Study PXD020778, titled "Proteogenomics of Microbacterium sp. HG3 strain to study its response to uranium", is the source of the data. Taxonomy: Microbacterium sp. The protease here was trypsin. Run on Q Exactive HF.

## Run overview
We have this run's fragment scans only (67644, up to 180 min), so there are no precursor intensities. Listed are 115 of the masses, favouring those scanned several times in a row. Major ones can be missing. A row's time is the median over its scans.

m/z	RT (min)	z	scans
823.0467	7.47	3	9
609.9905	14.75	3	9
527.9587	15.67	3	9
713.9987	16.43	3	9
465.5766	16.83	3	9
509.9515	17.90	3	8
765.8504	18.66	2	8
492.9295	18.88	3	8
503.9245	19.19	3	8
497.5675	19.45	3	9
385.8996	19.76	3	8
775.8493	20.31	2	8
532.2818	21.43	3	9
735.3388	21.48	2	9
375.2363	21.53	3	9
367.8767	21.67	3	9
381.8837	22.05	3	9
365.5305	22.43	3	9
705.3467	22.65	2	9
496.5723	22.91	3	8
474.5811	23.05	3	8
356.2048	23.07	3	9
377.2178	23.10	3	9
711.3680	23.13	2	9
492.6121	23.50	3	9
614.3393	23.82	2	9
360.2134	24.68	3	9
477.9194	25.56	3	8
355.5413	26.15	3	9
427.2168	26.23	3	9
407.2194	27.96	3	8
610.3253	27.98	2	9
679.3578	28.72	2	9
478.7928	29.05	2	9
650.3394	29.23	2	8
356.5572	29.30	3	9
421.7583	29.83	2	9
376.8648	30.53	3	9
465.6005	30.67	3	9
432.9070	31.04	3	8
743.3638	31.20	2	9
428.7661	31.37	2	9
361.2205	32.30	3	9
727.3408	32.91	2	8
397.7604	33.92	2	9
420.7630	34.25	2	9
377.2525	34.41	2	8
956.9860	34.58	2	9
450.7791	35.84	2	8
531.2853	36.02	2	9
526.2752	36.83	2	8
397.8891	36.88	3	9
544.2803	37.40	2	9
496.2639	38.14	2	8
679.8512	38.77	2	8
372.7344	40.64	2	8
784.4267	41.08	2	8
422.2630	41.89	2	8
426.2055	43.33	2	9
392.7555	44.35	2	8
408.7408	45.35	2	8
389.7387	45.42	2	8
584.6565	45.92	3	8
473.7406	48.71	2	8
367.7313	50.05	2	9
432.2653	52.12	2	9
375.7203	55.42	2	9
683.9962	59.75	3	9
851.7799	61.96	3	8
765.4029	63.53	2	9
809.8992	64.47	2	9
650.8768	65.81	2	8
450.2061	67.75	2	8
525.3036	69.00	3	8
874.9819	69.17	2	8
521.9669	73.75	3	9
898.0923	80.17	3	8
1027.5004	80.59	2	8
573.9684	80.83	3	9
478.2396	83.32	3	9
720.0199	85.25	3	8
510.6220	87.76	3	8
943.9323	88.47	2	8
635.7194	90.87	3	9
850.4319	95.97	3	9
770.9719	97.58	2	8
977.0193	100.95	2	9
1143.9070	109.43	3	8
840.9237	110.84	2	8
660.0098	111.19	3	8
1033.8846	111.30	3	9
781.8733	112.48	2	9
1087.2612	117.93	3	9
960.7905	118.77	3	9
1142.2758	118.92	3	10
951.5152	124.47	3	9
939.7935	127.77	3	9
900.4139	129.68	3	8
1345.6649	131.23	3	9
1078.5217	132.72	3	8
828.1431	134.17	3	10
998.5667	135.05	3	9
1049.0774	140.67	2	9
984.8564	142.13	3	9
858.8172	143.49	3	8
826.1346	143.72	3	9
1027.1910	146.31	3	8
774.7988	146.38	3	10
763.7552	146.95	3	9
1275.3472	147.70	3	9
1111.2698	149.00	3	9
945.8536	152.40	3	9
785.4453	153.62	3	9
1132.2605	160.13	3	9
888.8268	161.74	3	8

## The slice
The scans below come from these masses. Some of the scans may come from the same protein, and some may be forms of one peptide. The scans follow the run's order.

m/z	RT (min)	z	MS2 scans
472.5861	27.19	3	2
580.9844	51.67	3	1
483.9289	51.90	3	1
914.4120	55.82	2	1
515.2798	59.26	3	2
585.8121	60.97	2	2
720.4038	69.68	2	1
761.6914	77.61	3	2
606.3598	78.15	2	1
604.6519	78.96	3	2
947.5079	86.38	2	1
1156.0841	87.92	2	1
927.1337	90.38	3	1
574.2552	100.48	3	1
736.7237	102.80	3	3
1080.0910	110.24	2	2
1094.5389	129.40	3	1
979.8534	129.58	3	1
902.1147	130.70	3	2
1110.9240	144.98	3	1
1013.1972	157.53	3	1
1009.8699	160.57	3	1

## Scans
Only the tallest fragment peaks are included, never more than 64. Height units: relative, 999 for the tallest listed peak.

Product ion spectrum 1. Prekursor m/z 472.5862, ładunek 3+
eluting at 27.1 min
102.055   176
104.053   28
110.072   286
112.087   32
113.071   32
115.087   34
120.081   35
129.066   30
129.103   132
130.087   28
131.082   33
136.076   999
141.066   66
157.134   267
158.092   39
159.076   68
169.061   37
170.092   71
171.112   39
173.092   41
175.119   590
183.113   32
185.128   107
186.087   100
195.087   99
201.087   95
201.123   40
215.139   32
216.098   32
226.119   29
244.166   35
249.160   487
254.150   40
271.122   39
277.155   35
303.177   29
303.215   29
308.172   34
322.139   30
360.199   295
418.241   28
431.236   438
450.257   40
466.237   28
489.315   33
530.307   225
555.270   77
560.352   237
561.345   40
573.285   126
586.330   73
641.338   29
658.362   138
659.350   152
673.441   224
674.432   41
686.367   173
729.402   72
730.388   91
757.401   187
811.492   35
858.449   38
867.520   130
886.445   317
Sequence: MRPTSLAEVAGQR
Assignment confidence: secure, 99%
Matched peaks: 175.119 is y1 | 303.177 is y2 | 360.199 is y3 | 431.236 is y4 | 530.307 is y5 | 659.350 is y6 | 730.388 is y7 | 573.285 is b5 | 686.367 is b6 | 757.401 is b7 | 886.445 is b8 | 158.092 is y1-NH3 | 641.338 is y6-H2O | 271.122 is b2-NH3 | 555.270 is b5-H2O | 858.449 is a8 | 102.055 is imm(E) | 104.053 is imm(M) | 112.087 is imm(R-NH3)
Probable second peptide in the scan: LYGTLGHLASVKR/3 at m/z 472.28, with 277.155 is b2 | 303.215 is y2 | 489.315 is y4 | 560.352 is y5 | 673.441 is y6 | 867.520 is y8

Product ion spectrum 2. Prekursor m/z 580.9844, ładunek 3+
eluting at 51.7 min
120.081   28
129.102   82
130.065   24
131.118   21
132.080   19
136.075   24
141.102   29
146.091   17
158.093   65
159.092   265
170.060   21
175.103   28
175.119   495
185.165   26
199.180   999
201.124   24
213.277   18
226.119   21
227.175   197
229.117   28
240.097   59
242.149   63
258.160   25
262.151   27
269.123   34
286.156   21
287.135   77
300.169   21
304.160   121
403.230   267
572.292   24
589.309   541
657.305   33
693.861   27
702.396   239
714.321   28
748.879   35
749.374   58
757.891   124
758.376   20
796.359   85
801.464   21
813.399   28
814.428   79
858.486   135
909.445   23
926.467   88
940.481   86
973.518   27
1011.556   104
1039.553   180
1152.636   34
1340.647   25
Sequence: LLQQERDGVIWVER
Assignment confidence: secure, 99%
Matched peaks: 175.119 is y1 | 304.160 is y2 | 403.230 is y3 | 589.309 is y4 | 702.396 is y5 | 801.464 is y6 | 858.486 is y7 | 973.518 is y8 | 693.861 is y11 2+ | 757.891 is y12 2+ | 814.428 is y13 2+ | 227.175 is b2 | 940.481 is b8 | 1039.553 is b9 | 1152.636 is b10 | 158.093 is y1-NH3 | 286.156 is y2-H2O | 287.135 is y2-NH3 | 572.292 is y4-NH3 | 748.879 is y12-H2O 2+ | 749.374 is y12-NH3 2+ | 199.180 is a2 | 1011.556 is a9 | 201.124 is int(VE-CO) | 229.117 is int(VE) | 242.149 is int(LQ) | 300.169 is int(IW) | 159.092 is imm(W)

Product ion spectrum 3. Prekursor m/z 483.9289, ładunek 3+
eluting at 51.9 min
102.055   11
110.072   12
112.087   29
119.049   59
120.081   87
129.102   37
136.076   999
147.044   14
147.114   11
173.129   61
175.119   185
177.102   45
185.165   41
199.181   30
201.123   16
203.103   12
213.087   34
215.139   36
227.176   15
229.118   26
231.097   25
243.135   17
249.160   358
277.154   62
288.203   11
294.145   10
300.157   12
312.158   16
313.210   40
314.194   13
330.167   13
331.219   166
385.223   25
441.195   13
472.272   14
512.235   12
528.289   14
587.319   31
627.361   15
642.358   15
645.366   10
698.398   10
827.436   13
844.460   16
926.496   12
Sequence: YLETVEAVVDRR
Assignment confidence: probable, 90%
Matched peaks: 175.119 is y1 | 331.219 is y2 | 844.460 is y7 | 472.272 is y8 2+ | 587.319 is y10 2+ | 277.154 is b2 | 313.210 is y2-H2O | 314.194 is y2-NH3 | 528.289 is y4-NH3 | 627.361 is y5-NH3 | 698.398 is y6-NH3 | 827.436 is y7-NH3 | 926.496 is y8-NH3 | 249.160 is a2 | 173.129 is int(TV-CO) | 201.123 is int(TV) | 203.103 is int(ET-CO) | 213.087 is int(ET-H2O) | 215.139 is int(LE-CO) | 229.118 is int(VE) | 231.097 is int(ET) | 243.135 is int(LE) | 300.157 is int(VEA) | 312.158 is int(ETV-H2O) | 330.167 is int(ETV) | 102.055 is imm(E) | 112.087 is imm(R-NH3) | 136.076 is imm(Y)

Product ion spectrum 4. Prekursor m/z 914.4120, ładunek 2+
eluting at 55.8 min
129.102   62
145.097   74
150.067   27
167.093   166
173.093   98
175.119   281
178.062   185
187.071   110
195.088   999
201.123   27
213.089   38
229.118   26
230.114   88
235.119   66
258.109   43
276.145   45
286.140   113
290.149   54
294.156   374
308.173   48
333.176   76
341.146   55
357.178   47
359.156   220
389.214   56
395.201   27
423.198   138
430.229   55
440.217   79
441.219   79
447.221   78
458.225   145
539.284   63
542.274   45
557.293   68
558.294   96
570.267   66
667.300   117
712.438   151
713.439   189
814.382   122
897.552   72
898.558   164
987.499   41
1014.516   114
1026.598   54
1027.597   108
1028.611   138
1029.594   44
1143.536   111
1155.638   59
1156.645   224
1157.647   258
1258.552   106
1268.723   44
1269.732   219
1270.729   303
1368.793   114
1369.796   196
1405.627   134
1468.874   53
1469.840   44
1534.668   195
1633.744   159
Sequence: GHVEFDEVTFGYNGEK
Assignment confidence: secure, 99%
Matched peaks: 333.176 is y3 | 447.221 is y4 | 667.300 is y6 | 814.382 is y7 | 1143.536 is y10 | 1258.552 is y11 | 1405.627 is y12 | 1534.668 is y13 | 1633.744 is y14 | 195.088 is b2 | 294.156 is b3 | 423.198 is b4 | 570.267 is b5 | 129.102 is y1-H2O | 276.145 is b3-H2O | 167.093 is a2 | 395.201 is a4 | 542.274 is a5
Probable second peptide in the scan: TAGEVVIEEGKPLLVDR/2 at m/z 913.01, with 173.093 is b2 | 175.119 is y1 | 230.114 is b3 | 290.149 is y2 | 359.156 is b4 | 389.214 is y3 | 458.225 is b5 | 557.293 is b6 | 712.438 is y6 | 897.552 is y8 | 1026.598 is y9 | 1155.638 is y10 | 1268.723 is y11

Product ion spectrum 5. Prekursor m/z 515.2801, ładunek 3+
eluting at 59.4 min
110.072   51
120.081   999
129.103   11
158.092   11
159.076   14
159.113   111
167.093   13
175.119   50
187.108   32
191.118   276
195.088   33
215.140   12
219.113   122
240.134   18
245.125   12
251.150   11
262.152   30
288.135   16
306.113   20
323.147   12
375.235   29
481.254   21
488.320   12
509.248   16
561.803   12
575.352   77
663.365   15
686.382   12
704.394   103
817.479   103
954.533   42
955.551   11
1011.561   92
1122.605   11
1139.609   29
Sequence: FASVQGHLESILSR
Assignment confidence: secure, 99%
Matched peaks: 175.119 is y1 | 262.152 is y2 | 375.235 is y3 | 488.320 is y4 | 575.352 is y5 | 704.394 is y6 | 817.479 is y7 | 954.533 is y8 | 1011.561 is y9 | 1139.609 is y10 | 663.365 is y12 2+ | 219.113 is b2 | 158.092 is y1-NH3 | 245.125 is y2-NH3 | 686.382 is y6-H2O | 561.803 is y10-NH3 2+ | 288.135 is b3-H2O | 191.118 is a2 | 159.076 is int(AS) | 159.113 is int(SV-CO) | 167.093 is int(GH-CO) | 187.108 is int(SV) | 195.088 is int(GH) | 251.150 is int(HL) | 323.147 is int(QGH) | 110.072 is imm(H) | 120.081 is imm(F)

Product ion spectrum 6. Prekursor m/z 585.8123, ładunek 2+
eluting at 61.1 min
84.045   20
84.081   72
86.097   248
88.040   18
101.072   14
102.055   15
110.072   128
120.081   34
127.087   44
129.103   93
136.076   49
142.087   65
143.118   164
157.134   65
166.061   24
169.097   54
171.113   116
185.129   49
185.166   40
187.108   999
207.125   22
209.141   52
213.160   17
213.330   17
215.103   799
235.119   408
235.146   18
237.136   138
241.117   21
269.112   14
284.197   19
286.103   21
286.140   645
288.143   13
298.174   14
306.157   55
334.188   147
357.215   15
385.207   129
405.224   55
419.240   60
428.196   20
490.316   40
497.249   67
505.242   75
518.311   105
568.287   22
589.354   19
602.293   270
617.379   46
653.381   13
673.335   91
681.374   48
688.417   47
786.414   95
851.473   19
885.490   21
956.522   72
Sequence: DVAVLAPHVYS
Assignment confidence: secure, 99%
Matched peaks: 269.112 is y2 | 505.242 is y4 | 602.293 is y5 | 673.335 is y6 | 786.414 is y7 | 885.490 is y8 | 956.522 is y9 | 215.103 is b2 | 286.140 is b3 | 385.207 is b4 | 88.040 is a1 | 187.108 is a2 | 357.215 is a4 | 143.118 is int(VA-CO) | 157.134 is int(LA-CO) | 169.097 is int(AP) | 171.113 is int(VA) | 185.129 is int(LA) | 185.166 is int(VL-CO) | 207.125 is int(PH-CO) | 209.141 is int(HV-CO) | 213.160 is int(VL) | 235.119 is int(PH) | 237.136 is int(HV) | 284.197 is int(AVL) | 306.157 is int(APH) | 334.188 is int(PHV) | 405.224 is int(APHV) | 419.240 is int(LAPH) | 497.249 is int(PHVY) | 86.097 is imm(L/I) | 110.072 is imm(H) | 136.076 is imm(Y)

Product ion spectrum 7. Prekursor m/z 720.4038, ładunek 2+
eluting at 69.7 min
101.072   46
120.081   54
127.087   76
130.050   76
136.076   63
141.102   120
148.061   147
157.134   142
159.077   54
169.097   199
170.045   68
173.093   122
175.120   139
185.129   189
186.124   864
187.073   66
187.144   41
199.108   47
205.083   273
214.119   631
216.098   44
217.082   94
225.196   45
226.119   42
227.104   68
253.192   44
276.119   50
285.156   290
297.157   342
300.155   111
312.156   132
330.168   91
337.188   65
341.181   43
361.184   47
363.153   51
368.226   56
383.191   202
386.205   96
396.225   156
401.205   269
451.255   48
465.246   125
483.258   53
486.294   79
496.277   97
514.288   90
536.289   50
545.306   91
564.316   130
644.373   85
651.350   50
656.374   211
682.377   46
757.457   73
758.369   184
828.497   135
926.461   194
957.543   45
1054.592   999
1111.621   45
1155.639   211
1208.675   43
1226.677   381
Sequence: NVATPEALVALGER
Assignment confidence: probable, 90%
Matched peaks: 175.120 is y1 | 361.184 is y3 | 545.306 is y5 | 644.373 is y6 | 757.457 is y7 | 828.497 is y8 | 957.543 is y9 | 1054.592 is y10 | 1155.639 is y11 | 1226.677 is y12 | 214.119 is b2 | 285.156 is b3 | 386.205 is b4 | 483.258 is b5 | 1208.675 is y12-H2O | 465.246 is b5-H2O | 186.124 is a2 | 157.134 is int(AL-CO) | 159.077 is int(GE-CO) | 173.093 is int(AT) | 185.129 is int(AL) | 187.073 is int(GE) | 199.108 is int(TP) | 227.104 is int(PE) | 300.155 is int(LGE)

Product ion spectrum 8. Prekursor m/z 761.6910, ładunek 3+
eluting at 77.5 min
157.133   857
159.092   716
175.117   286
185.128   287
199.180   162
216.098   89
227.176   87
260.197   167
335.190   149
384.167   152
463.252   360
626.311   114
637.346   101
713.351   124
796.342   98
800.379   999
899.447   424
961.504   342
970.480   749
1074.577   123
Sequence: ALPFHAPM[Oxidation]DWMAVSSYGASTK
Assignment confidence: uncertain, 55%
Lower-ranked matches: ALPFHAPMDWM[Oxidation]AVSSYGASTK [outside chance, 35%]
Matched peaks (first sequence): 335.190 is y3 | 463.252 is y5 | 626.311 is y6 | 713.351 is y7 | 800.379 is y8 | 899.447 is y9 | 970.480 is y10 | 185.128 is b2 | 637.346 is b6 | 159.092 is y3-H2O 2+ | 157.133 is a2 | 216.098 is int(GAS)

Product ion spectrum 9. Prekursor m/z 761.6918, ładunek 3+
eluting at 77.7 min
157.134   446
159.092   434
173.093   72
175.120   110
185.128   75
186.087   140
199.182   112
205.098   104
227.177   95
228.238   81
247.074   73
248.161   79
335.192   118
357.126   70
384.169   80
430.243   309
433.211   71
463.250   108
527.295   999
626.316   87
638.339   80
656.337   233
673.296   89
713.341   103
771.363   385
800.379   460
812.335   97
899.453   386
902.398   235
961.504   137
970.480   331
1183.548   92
Sequence: ALPFHAPM[Oxidation]DWMAVSSYGASTK
Assignment confidence: uncertain, 50%
Lower-ranked matches: ALPFHAPMDWM[Oxidation]AVSSYGASTK [uncertain, 40%]
Matched peaks (first sequence): 248.161 is y2 | 335.192 is y3 | 463.250 is y5 | 626.316 is y6 | 713.341 is y7 | 800.379 is y8 | 899.453 is y9 | 970.480 is y10 | 185.128 is b2 | 159.092 is y3-H2O 2+ | 157.134 is a2

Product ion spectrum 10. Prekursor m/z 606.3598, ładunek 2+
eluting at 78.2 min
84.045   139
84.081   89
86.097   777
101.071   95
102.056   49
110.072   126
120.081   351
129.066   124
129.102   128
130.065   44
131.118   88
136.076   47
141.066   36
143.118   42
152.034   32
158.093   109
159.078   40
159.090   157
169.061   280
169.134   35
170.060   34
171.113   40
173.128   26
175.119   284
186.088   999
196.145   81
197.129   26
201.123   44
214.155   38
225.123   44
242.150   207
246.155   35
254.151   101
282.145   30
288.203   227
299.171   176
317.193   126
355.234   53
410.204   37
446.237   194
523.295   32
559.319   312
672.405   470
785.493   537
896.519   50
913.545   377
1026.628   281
Sequence: GQLQLLLEAAR
Assignment confidence: secure, 99%
Matched peaks: 175.119 is y1 | 246.155 is y2 | 317.193 is y3 | 446.237 is y4 | 559.319 is y5 | 672.405 is y6 | 785.493 is y7 | 913.545 is y8 | 1026.628 is y9 | 186.088 is b2 | 299.171 is b3 | 896.519 is y8-NH3 | 169.061 is b2-NH3 | 282.145 is b3-NH3 | 410.204 is b4-NH3 | 158.093 is a2 | 214.155 is int(QL-CO) | 242.150 is int(QL) | 355.234 is int(LQL) | 84.045 is imm(E-H2O) | 86.097 is imm(L/I) | 101.071 is imm(Q) | 102.056 is imm(E)

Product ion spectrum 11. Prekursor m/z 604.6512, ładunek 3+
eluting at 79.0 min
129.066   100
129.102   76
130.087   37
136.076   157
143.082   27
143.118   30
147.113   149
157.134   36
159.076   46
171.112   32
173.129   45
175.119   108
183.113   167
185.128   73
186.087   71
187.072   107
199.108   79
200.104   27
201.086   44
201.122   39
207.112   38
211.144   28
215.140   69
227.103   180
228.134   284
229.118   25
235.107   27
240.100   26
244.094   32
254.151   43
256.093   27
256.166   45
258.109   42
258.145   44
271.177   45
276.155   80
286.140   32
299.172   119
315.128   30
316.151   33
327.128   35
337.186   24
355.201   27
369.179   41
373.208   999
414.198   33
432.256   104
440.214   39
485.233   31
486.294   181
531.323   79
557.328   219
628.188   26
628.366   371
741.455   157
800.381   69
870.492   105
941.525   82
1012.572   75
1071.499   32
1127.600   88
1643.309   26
Sequence: GAVADASLDAAELAALPEK
Assignment confidence: secure, 99%
Matched peaks: 147.113 is y1 | 276.155 is y2 | 373.208 is y3 | 486.294 is y4 | 557.328 is y5 | 628.366 is y6 | 741.455 is y7 | 870.492 is y8 | 941.525 is y9 | 1012.572 is y10 | 1127.600 is y11 | 129.066 is b2 | 228.134 is b3 | 299.172 is b4 | 414.198 is b5 | 485.233 is b6 | 800.381 is b9 | 1071.499 is b12 | 129.102 is y1-H2O | 130.087 is y1-NH3 | 258.145 is y2-H2O | 355.201 is y3-H2O | 271.177 is a4 | 143.082 is int(AA) | 143.118 is int(AV-CO) | 157.134 is int(LA-CO) | 159.076 is int(AS) | 171.112 is int(AV) | 173.129 is int(SL-CO) | 183.113 is int(SL-H2O) | 185.128 is int(LA) | 187.072 is int(AD) | 199.108 is int(PE-CO) | 201.086 is int(AE) | 201.122 is int(SL) | 211.144 is int(LP) | 227.103 is int(PE) | 229.118 is int(LD) | 256.166 is int(LAA) | 258.109 is int(ADA) | 286.140 is int(VAD) | 316.151 is int(SLD)

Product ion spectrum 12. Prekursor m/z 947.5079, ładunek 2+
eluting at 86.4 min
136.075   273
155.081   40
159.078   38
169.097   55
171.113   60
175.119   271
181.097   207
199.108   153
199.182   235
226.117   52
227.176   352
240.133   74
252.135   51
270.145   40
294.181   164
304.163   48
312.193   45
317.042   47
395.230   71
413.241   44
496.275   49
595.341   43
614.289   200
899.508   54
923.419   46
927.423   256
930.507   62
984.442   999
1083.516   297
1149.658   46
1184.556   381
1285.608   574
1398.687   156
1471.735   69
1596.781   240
Sequence: LIAPTLTTVGPTDFYER
Assignment confidence: probable, 90%
Matched peaks: 175.119 is y1 | 304.163 is y2 | 614.289 is y4 | 927.423 is y7 | 984.442 is y8 | 1083.516 is y9 | 1184.556 is y10 | 1285.608 is y11 | 1398.687 is y12 | 1596.781 is y14 | 227.176 is b2 | 199.182 is a2 | 155.081 is int(GP) | 169.097 is int(AP) | 171.113 is int(PT-CO) | 181.097 is int(PT-H2O) | 199.108 is int(PT) | 252.135 is int(APT-H2O) | 270.145 is int(APT) | 294.181 is int(PTL-H2O) | 312.193 is int(PTL) | 413.241 is int(PTLT) | 136.075 is imm(Y)

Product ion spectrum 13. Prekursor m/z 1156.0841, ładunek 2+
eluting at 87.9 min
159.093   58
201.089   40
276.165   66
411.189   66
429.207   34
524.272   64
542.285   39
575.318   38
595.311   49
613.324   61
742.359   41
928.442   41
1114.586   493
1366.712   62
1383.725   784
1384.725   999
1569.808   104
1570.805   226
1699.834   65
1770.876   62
Sequence: EELGLAEWPTAPGQGSLAVETR
Assignment confidence: probable, 90%
Matched peaks: 276.165 is y2 | 575.318 is y5 | 1114.586 is y11 | 1383.725 is y14 | 1569.808 is y15 | 542.285 is b5 | 613.324 is b6 | 742.359 is b7 | 928.442 is b8 | 1366.712 is y14-NH3 | 411.189 is b4-H2O | 524.272 is b5-H2O | 595.311 is b6-H2O | 201.089 is int(AE) | 159.093 is imm(W) | 1384.725 is y14 M+1

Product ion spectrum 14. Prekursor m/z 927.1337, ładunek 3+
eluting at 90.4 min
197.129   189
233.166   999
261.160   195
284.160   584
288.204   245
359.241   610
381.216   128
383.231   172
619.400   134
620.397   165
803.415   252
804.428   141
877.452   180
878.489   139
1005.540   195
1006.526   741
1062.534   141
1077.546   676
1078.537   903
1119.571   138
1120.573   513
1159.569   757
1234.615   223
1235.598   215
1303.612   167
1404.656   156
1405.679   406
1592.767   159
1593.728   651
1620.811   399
Sequence: DILRETMFAPTVTGSPMQNAC[Carbamidomethyl]AVIR selected as M+1
Assignment confidence: probable, 90%
Matched peaks: 288.204 is y2 | 803.415 is y7 | 1062.534 is y9 | 1159.569 is y10 | 1303.612 is y12 | 1404.656 is y13 | 1077.546 is b9

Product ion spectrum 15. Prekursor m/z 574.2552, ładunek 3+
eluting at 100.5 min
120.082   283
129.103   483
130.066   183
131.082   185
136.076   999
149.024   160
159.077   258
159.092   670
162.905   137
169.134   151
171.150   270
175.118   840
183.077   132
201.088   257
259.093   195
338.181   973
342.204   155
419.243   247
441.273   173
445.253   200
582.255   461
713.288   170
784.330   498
Sequence: SAEEMLYLAMEDYR
Assignment confidence: probable, 90%
Matched peaks: 175.118 is y1 | 338.181 is y2 | 582.255 is y4 | 713.288 is y5 | 784.330 is y6 | 159.077 is b2 | 131.082 is a2 | 183.077 is int(AE-H2O) | 201.088 is int(AE) | 259.093 is int(EE) | 136.076 is imm(Y)

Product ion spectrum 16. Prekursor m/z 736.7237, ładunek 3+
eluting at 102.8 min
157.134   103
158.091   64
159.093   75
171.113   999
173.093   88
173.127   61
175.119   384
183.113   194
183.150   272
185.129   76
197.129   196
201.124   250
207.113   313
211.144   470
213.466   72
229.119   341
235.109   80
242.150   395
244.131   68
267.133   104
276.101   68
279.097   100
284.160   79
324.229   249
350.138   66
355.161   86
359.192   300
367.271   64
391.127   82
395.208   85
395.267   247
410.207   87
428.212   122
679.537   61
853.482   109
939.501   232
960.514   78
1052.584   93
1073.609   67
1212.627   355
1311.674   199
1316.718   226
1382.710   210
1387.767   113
Sequence: LDSDAPLLAVC[Carbamidomethyl]LSHQILADR selected as M+1
Assignment confidence: probable, 90%
Matched peaks: 175.119 is y1 | 939.501 is y8 | 1052.584 is y9 | 1212.627 is y10 | 1311.674 is y11 | 1382.710 is y12 | 853.482 is y15 2+ | 229.119 is b2 | 158.091 is y1-NH3 | 201.124 is a2 | 324.229 is int(PLL) | 395.267 is int(APLL)

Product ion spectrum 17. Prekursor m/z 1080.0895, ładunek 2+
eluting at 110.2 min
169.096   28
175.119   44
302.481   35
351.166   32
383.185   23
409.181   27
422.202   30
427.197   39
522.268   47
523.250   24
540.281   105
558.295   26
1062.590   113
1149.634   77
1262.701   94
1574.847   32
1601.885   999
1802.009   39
Sequence: GAGATSIPLELSPFTLVGATTR
Assignment confidence: probable, 90%
Matched peaks: 175.119 is y1 | 1062.590 is y10 | 1149.634 is y11 | 1262.701 is y12 | 1601.885 is y15 | 1802.009 is y17 | 558.295 is b7 | 427.197 is b6-H2O | 540.281 is b7-H2O

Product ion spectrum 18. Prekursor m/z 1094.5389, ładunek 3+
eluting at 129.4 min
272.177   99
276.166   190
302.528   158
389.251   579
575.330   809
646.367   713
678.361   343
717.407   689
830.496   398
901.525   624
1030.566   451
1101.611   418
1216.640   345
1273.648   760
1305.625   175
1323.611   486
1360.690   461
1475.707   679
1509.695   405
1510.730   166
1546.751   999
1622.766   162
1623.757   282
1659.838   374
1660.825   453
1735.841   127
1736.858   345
Sequence: VEHAAGILDDGSSAWLIADSGDAEALAAWLTR
Assignment confidence: secure, 99%
Matched peaks: 276.166 is y2 | 389.251 is y3 | 575.330 is y4 | 646.367 is y5 | 717.407 is y6 | 830.496 is y7 | 901.525 is y8 | 1030.566 is y9 | 1101.611 is y10 | 1216.640 is y11 | 1273.648 is y12 | 1360.690 is y13 | 1475.707 is y14 | 1546.751 is y15 | 1659.838 is y16 | 678.361 is b7 | 1323.611 is b14 | 1509.695 is b15 | 1622.766 is b16 | 1735.841 is b17 | 1305.625 is b14-H2O | 1623.757 is b16 M+1

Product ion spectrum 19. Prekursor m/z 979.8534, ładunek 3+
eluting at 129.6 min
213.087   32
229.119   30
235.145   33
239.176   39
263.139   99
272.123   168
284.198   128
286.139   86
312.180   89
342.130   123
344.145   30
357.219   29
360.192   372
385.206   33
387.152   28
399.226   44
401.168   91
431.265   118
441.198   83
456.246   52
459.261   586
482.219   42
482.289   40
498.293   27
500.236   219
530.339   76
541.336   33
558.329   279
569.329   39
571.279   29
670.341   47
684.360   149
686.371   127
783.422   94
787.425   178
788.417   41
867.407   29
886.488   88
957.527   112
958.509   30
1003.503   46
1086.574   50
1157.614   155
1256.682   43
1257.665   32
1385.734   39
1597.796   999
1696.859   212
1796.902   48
Sequence: AIVGDLDVPVYVVPDEVAEAVTGFAVHR
Assignment confidence: secure, 99%
Matched peaks: 312.180 is y2 | 482.289 is y4 | 686.371 is y6 | 787.425 is y7 | 886.488 is y8 | 957.527 is y9 | 1086.574 is y10 | 1157.614 is y11 | 1256.682 is y12 | 1385.734 is y13 | 1597.796 is y15 | 1696.859 is y16 | 284.198 is b3 | 456.246 is b5 | 569.329 is b6 | 684.360 is b7 | 783.422 is b8 | 385.206 is y7-H2O 2+ | 541.336 is a6 | 213.087 is int(PD) | 229.119 is int(DL) | 235.145 is int(VY-CO) | 263.139 is int(VY) | 272.123 is int(VGD) | 286.139 is int(GDL) | 342.130 is int(PDE) | 344.145 is int(DLD) | 360.192 is int(PVY) | 401.168 is int(GDLD) | 441.198 is int(VPDE) | 459.261 is int(VPVY) | 558.329 is int(PVYVV)

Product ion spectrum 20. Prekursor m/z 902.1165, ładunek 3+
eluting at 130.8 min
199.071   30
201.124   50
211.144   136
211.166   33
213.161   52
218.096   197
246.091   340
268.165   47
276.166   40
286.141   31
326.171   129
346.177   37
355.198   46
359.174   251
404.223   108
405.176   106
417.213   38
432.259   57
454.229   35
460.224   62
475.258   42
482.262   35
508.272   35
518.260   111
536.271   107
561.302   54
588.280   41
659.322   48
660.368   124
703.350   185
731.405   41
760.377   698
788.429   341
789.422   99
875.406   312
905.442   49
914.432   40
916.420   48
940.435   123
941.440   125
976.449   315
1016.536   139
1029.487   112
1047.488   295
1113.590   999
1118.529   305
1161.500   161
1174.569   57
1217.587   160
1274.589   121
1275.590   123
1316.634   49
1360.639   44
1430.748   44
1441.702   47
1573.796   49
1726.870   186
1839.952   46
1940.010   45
Sequence: unknown
A peptide near this m/z would explain some peaks: NMITGAAQMDGAILVVAATDGPMAQTR/3 at m/z 901.78, with 246.091 is b2 | 276.166 is y2 | 359.174 is b3 | 404.223 is y3 | 460.224 is b4 | 588.280 is b6 | 659.322 is b7 | 703.350 is y6 | 760.377 is y7 | 875.406 is y8 | 976.449 is y9 | 1047.488 is y10 | 1118.529 is y11 | 1161.500 is b12 | 1217.587 is y12 | 1274.589 is b13

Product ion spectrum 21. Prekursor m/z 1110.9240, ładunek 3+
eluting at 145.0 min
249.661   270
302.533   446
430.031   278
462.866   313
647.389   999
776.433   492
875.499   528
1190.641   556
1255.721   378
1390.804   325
Sequence: FRGGPVGLSTLAVAVGEEAETVESVVEPYLVR
Assignment confidence: uncertain, 60%
Matched peaks: 647.389 is y5 | 776.433 is y6 | 875.499 is y7 | 1190.641 is y10 | 1255.721 is b13

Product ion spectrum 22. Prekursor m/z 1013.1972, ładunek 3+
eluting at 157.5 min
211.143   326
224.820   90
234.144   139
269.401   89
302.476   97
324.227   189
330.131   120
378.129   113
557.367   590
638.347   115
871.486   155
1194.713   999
Sequence: FDDVDLFITYGDESIIPLLQADPLLSK
Assignment confidence: uncertain, 60%
Matched peaks: 234.144 is y2 | 557.367 is y5 | 871.486 is y8 | 1194.713 is y11 | 378.129 is b3 | 211.143 is int(IP) | 324.227 is int(IIP) | 330.131 is int(DDV) | 638.347 is int(PLLQAD)

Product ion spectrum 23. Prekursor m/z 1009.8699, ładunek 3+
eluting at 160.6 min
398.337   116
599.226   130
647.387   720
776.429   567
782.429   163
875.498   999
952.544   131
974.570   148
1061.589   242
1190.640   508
Sequence: GGPVGLSTLAVAVGEEAETVESVVEPYLVR
Assignment confidence: probable, 90%
Matched peaks: 647.387 is y5 | 776.429 is y6 | 875.498 is y7 | 974.570 is y8 | 1061.589 is y9 | 1190.640 is y10 | 952.544 is b11

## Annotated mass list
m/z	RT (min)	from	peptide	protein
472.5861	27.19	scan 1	MRPTSLAEVAGQR	-
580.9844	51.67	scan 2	LLQQERDGVIWVER	-
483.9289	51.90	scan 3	YLETVEAVVDRR	-
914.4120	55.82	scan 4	GHVEFDEVTFGYNGEK	-
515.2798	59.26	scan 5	FASVQGHLESILSR	phzE1
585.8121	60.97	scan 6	DVAVLAPHVYS	hpt
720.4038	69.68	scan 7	NVATPEALVALGER	-
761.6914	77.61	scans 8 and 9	ALPFHAPM[Oxidation]DWMAVSSYGASTK (site uncertain)	hpt
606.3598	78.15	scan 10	GQLQLLLEAAR	ruvB
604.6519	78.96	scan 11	GAVADASLDAAELAALPEK	-
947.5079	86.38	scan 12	LIAPTLTTVGPTDFYER	LacI family transcriptional regulator (A0AAD3X0Q8)
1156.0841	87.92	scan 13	EELGLAEWPTAPGQGSLAVETR	hemC
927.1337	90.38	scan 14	DILRETMFAPTVTGSPMQNAC[Carbamidomethyl]AVIR selected as M+1	phzE1
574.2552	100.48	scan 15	SAEEMLYLAMEDYR	ruvB
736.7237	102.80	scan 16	LDSDAPLLAVC[Carbamidomethyl]LSHQILADR selected as M+1	phzE1
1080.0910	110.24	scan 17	GAGATSIPLELSPFTLVGATTR	ruvB
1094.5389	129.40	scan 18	VEHAAGILDDGSSAWLIADSGDAEALAAWLTR	-
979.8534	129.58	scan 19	AIVGDLDVPVYVVPDEVAEAVTGFAVHR	-
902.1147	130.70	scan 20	unknown	-
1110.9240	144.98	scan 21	FRGGPVGLSTLAVAVGEEAETVESVVEPYLVR (uncertain)	ruvB, if the peptide is right
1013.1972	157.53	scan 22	FDDVDLFITYGDESIIPLLQADPLLSK (uncertain)	-
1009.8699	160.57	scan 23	GGPVGLSTLAVAVGEEAETVESVVEPYLVR	ruvB

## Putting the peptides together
- Scans 5, 14 and 16: 3 peptides of anthranilate synthase (phzE1, A0A4Y4B3Y4, Microbacterium maritypicum). These scans cover residues 281-305, 513-532 and 599-612 of its 627 residues.
- Scans 6, 8 and 9: 2 peptides of Hypoxanthine phosphoribosyltransferase (hpt, A0ACD4B724, Microbacterium maritypicum). These scans cover residues 59-79 and 173-183 of its 183 residues.
- Scans 10, 15, 17 and 23: 4 peptides of Holliday junction branch migration DNA helicase RuvB (ruvB, A0ACD4BB51, Microbacterium maritypicum). These scans cover residues 38-48, 120-133, 141-162 and 277-306 of its 341 residues. Scan 21 may belong here too.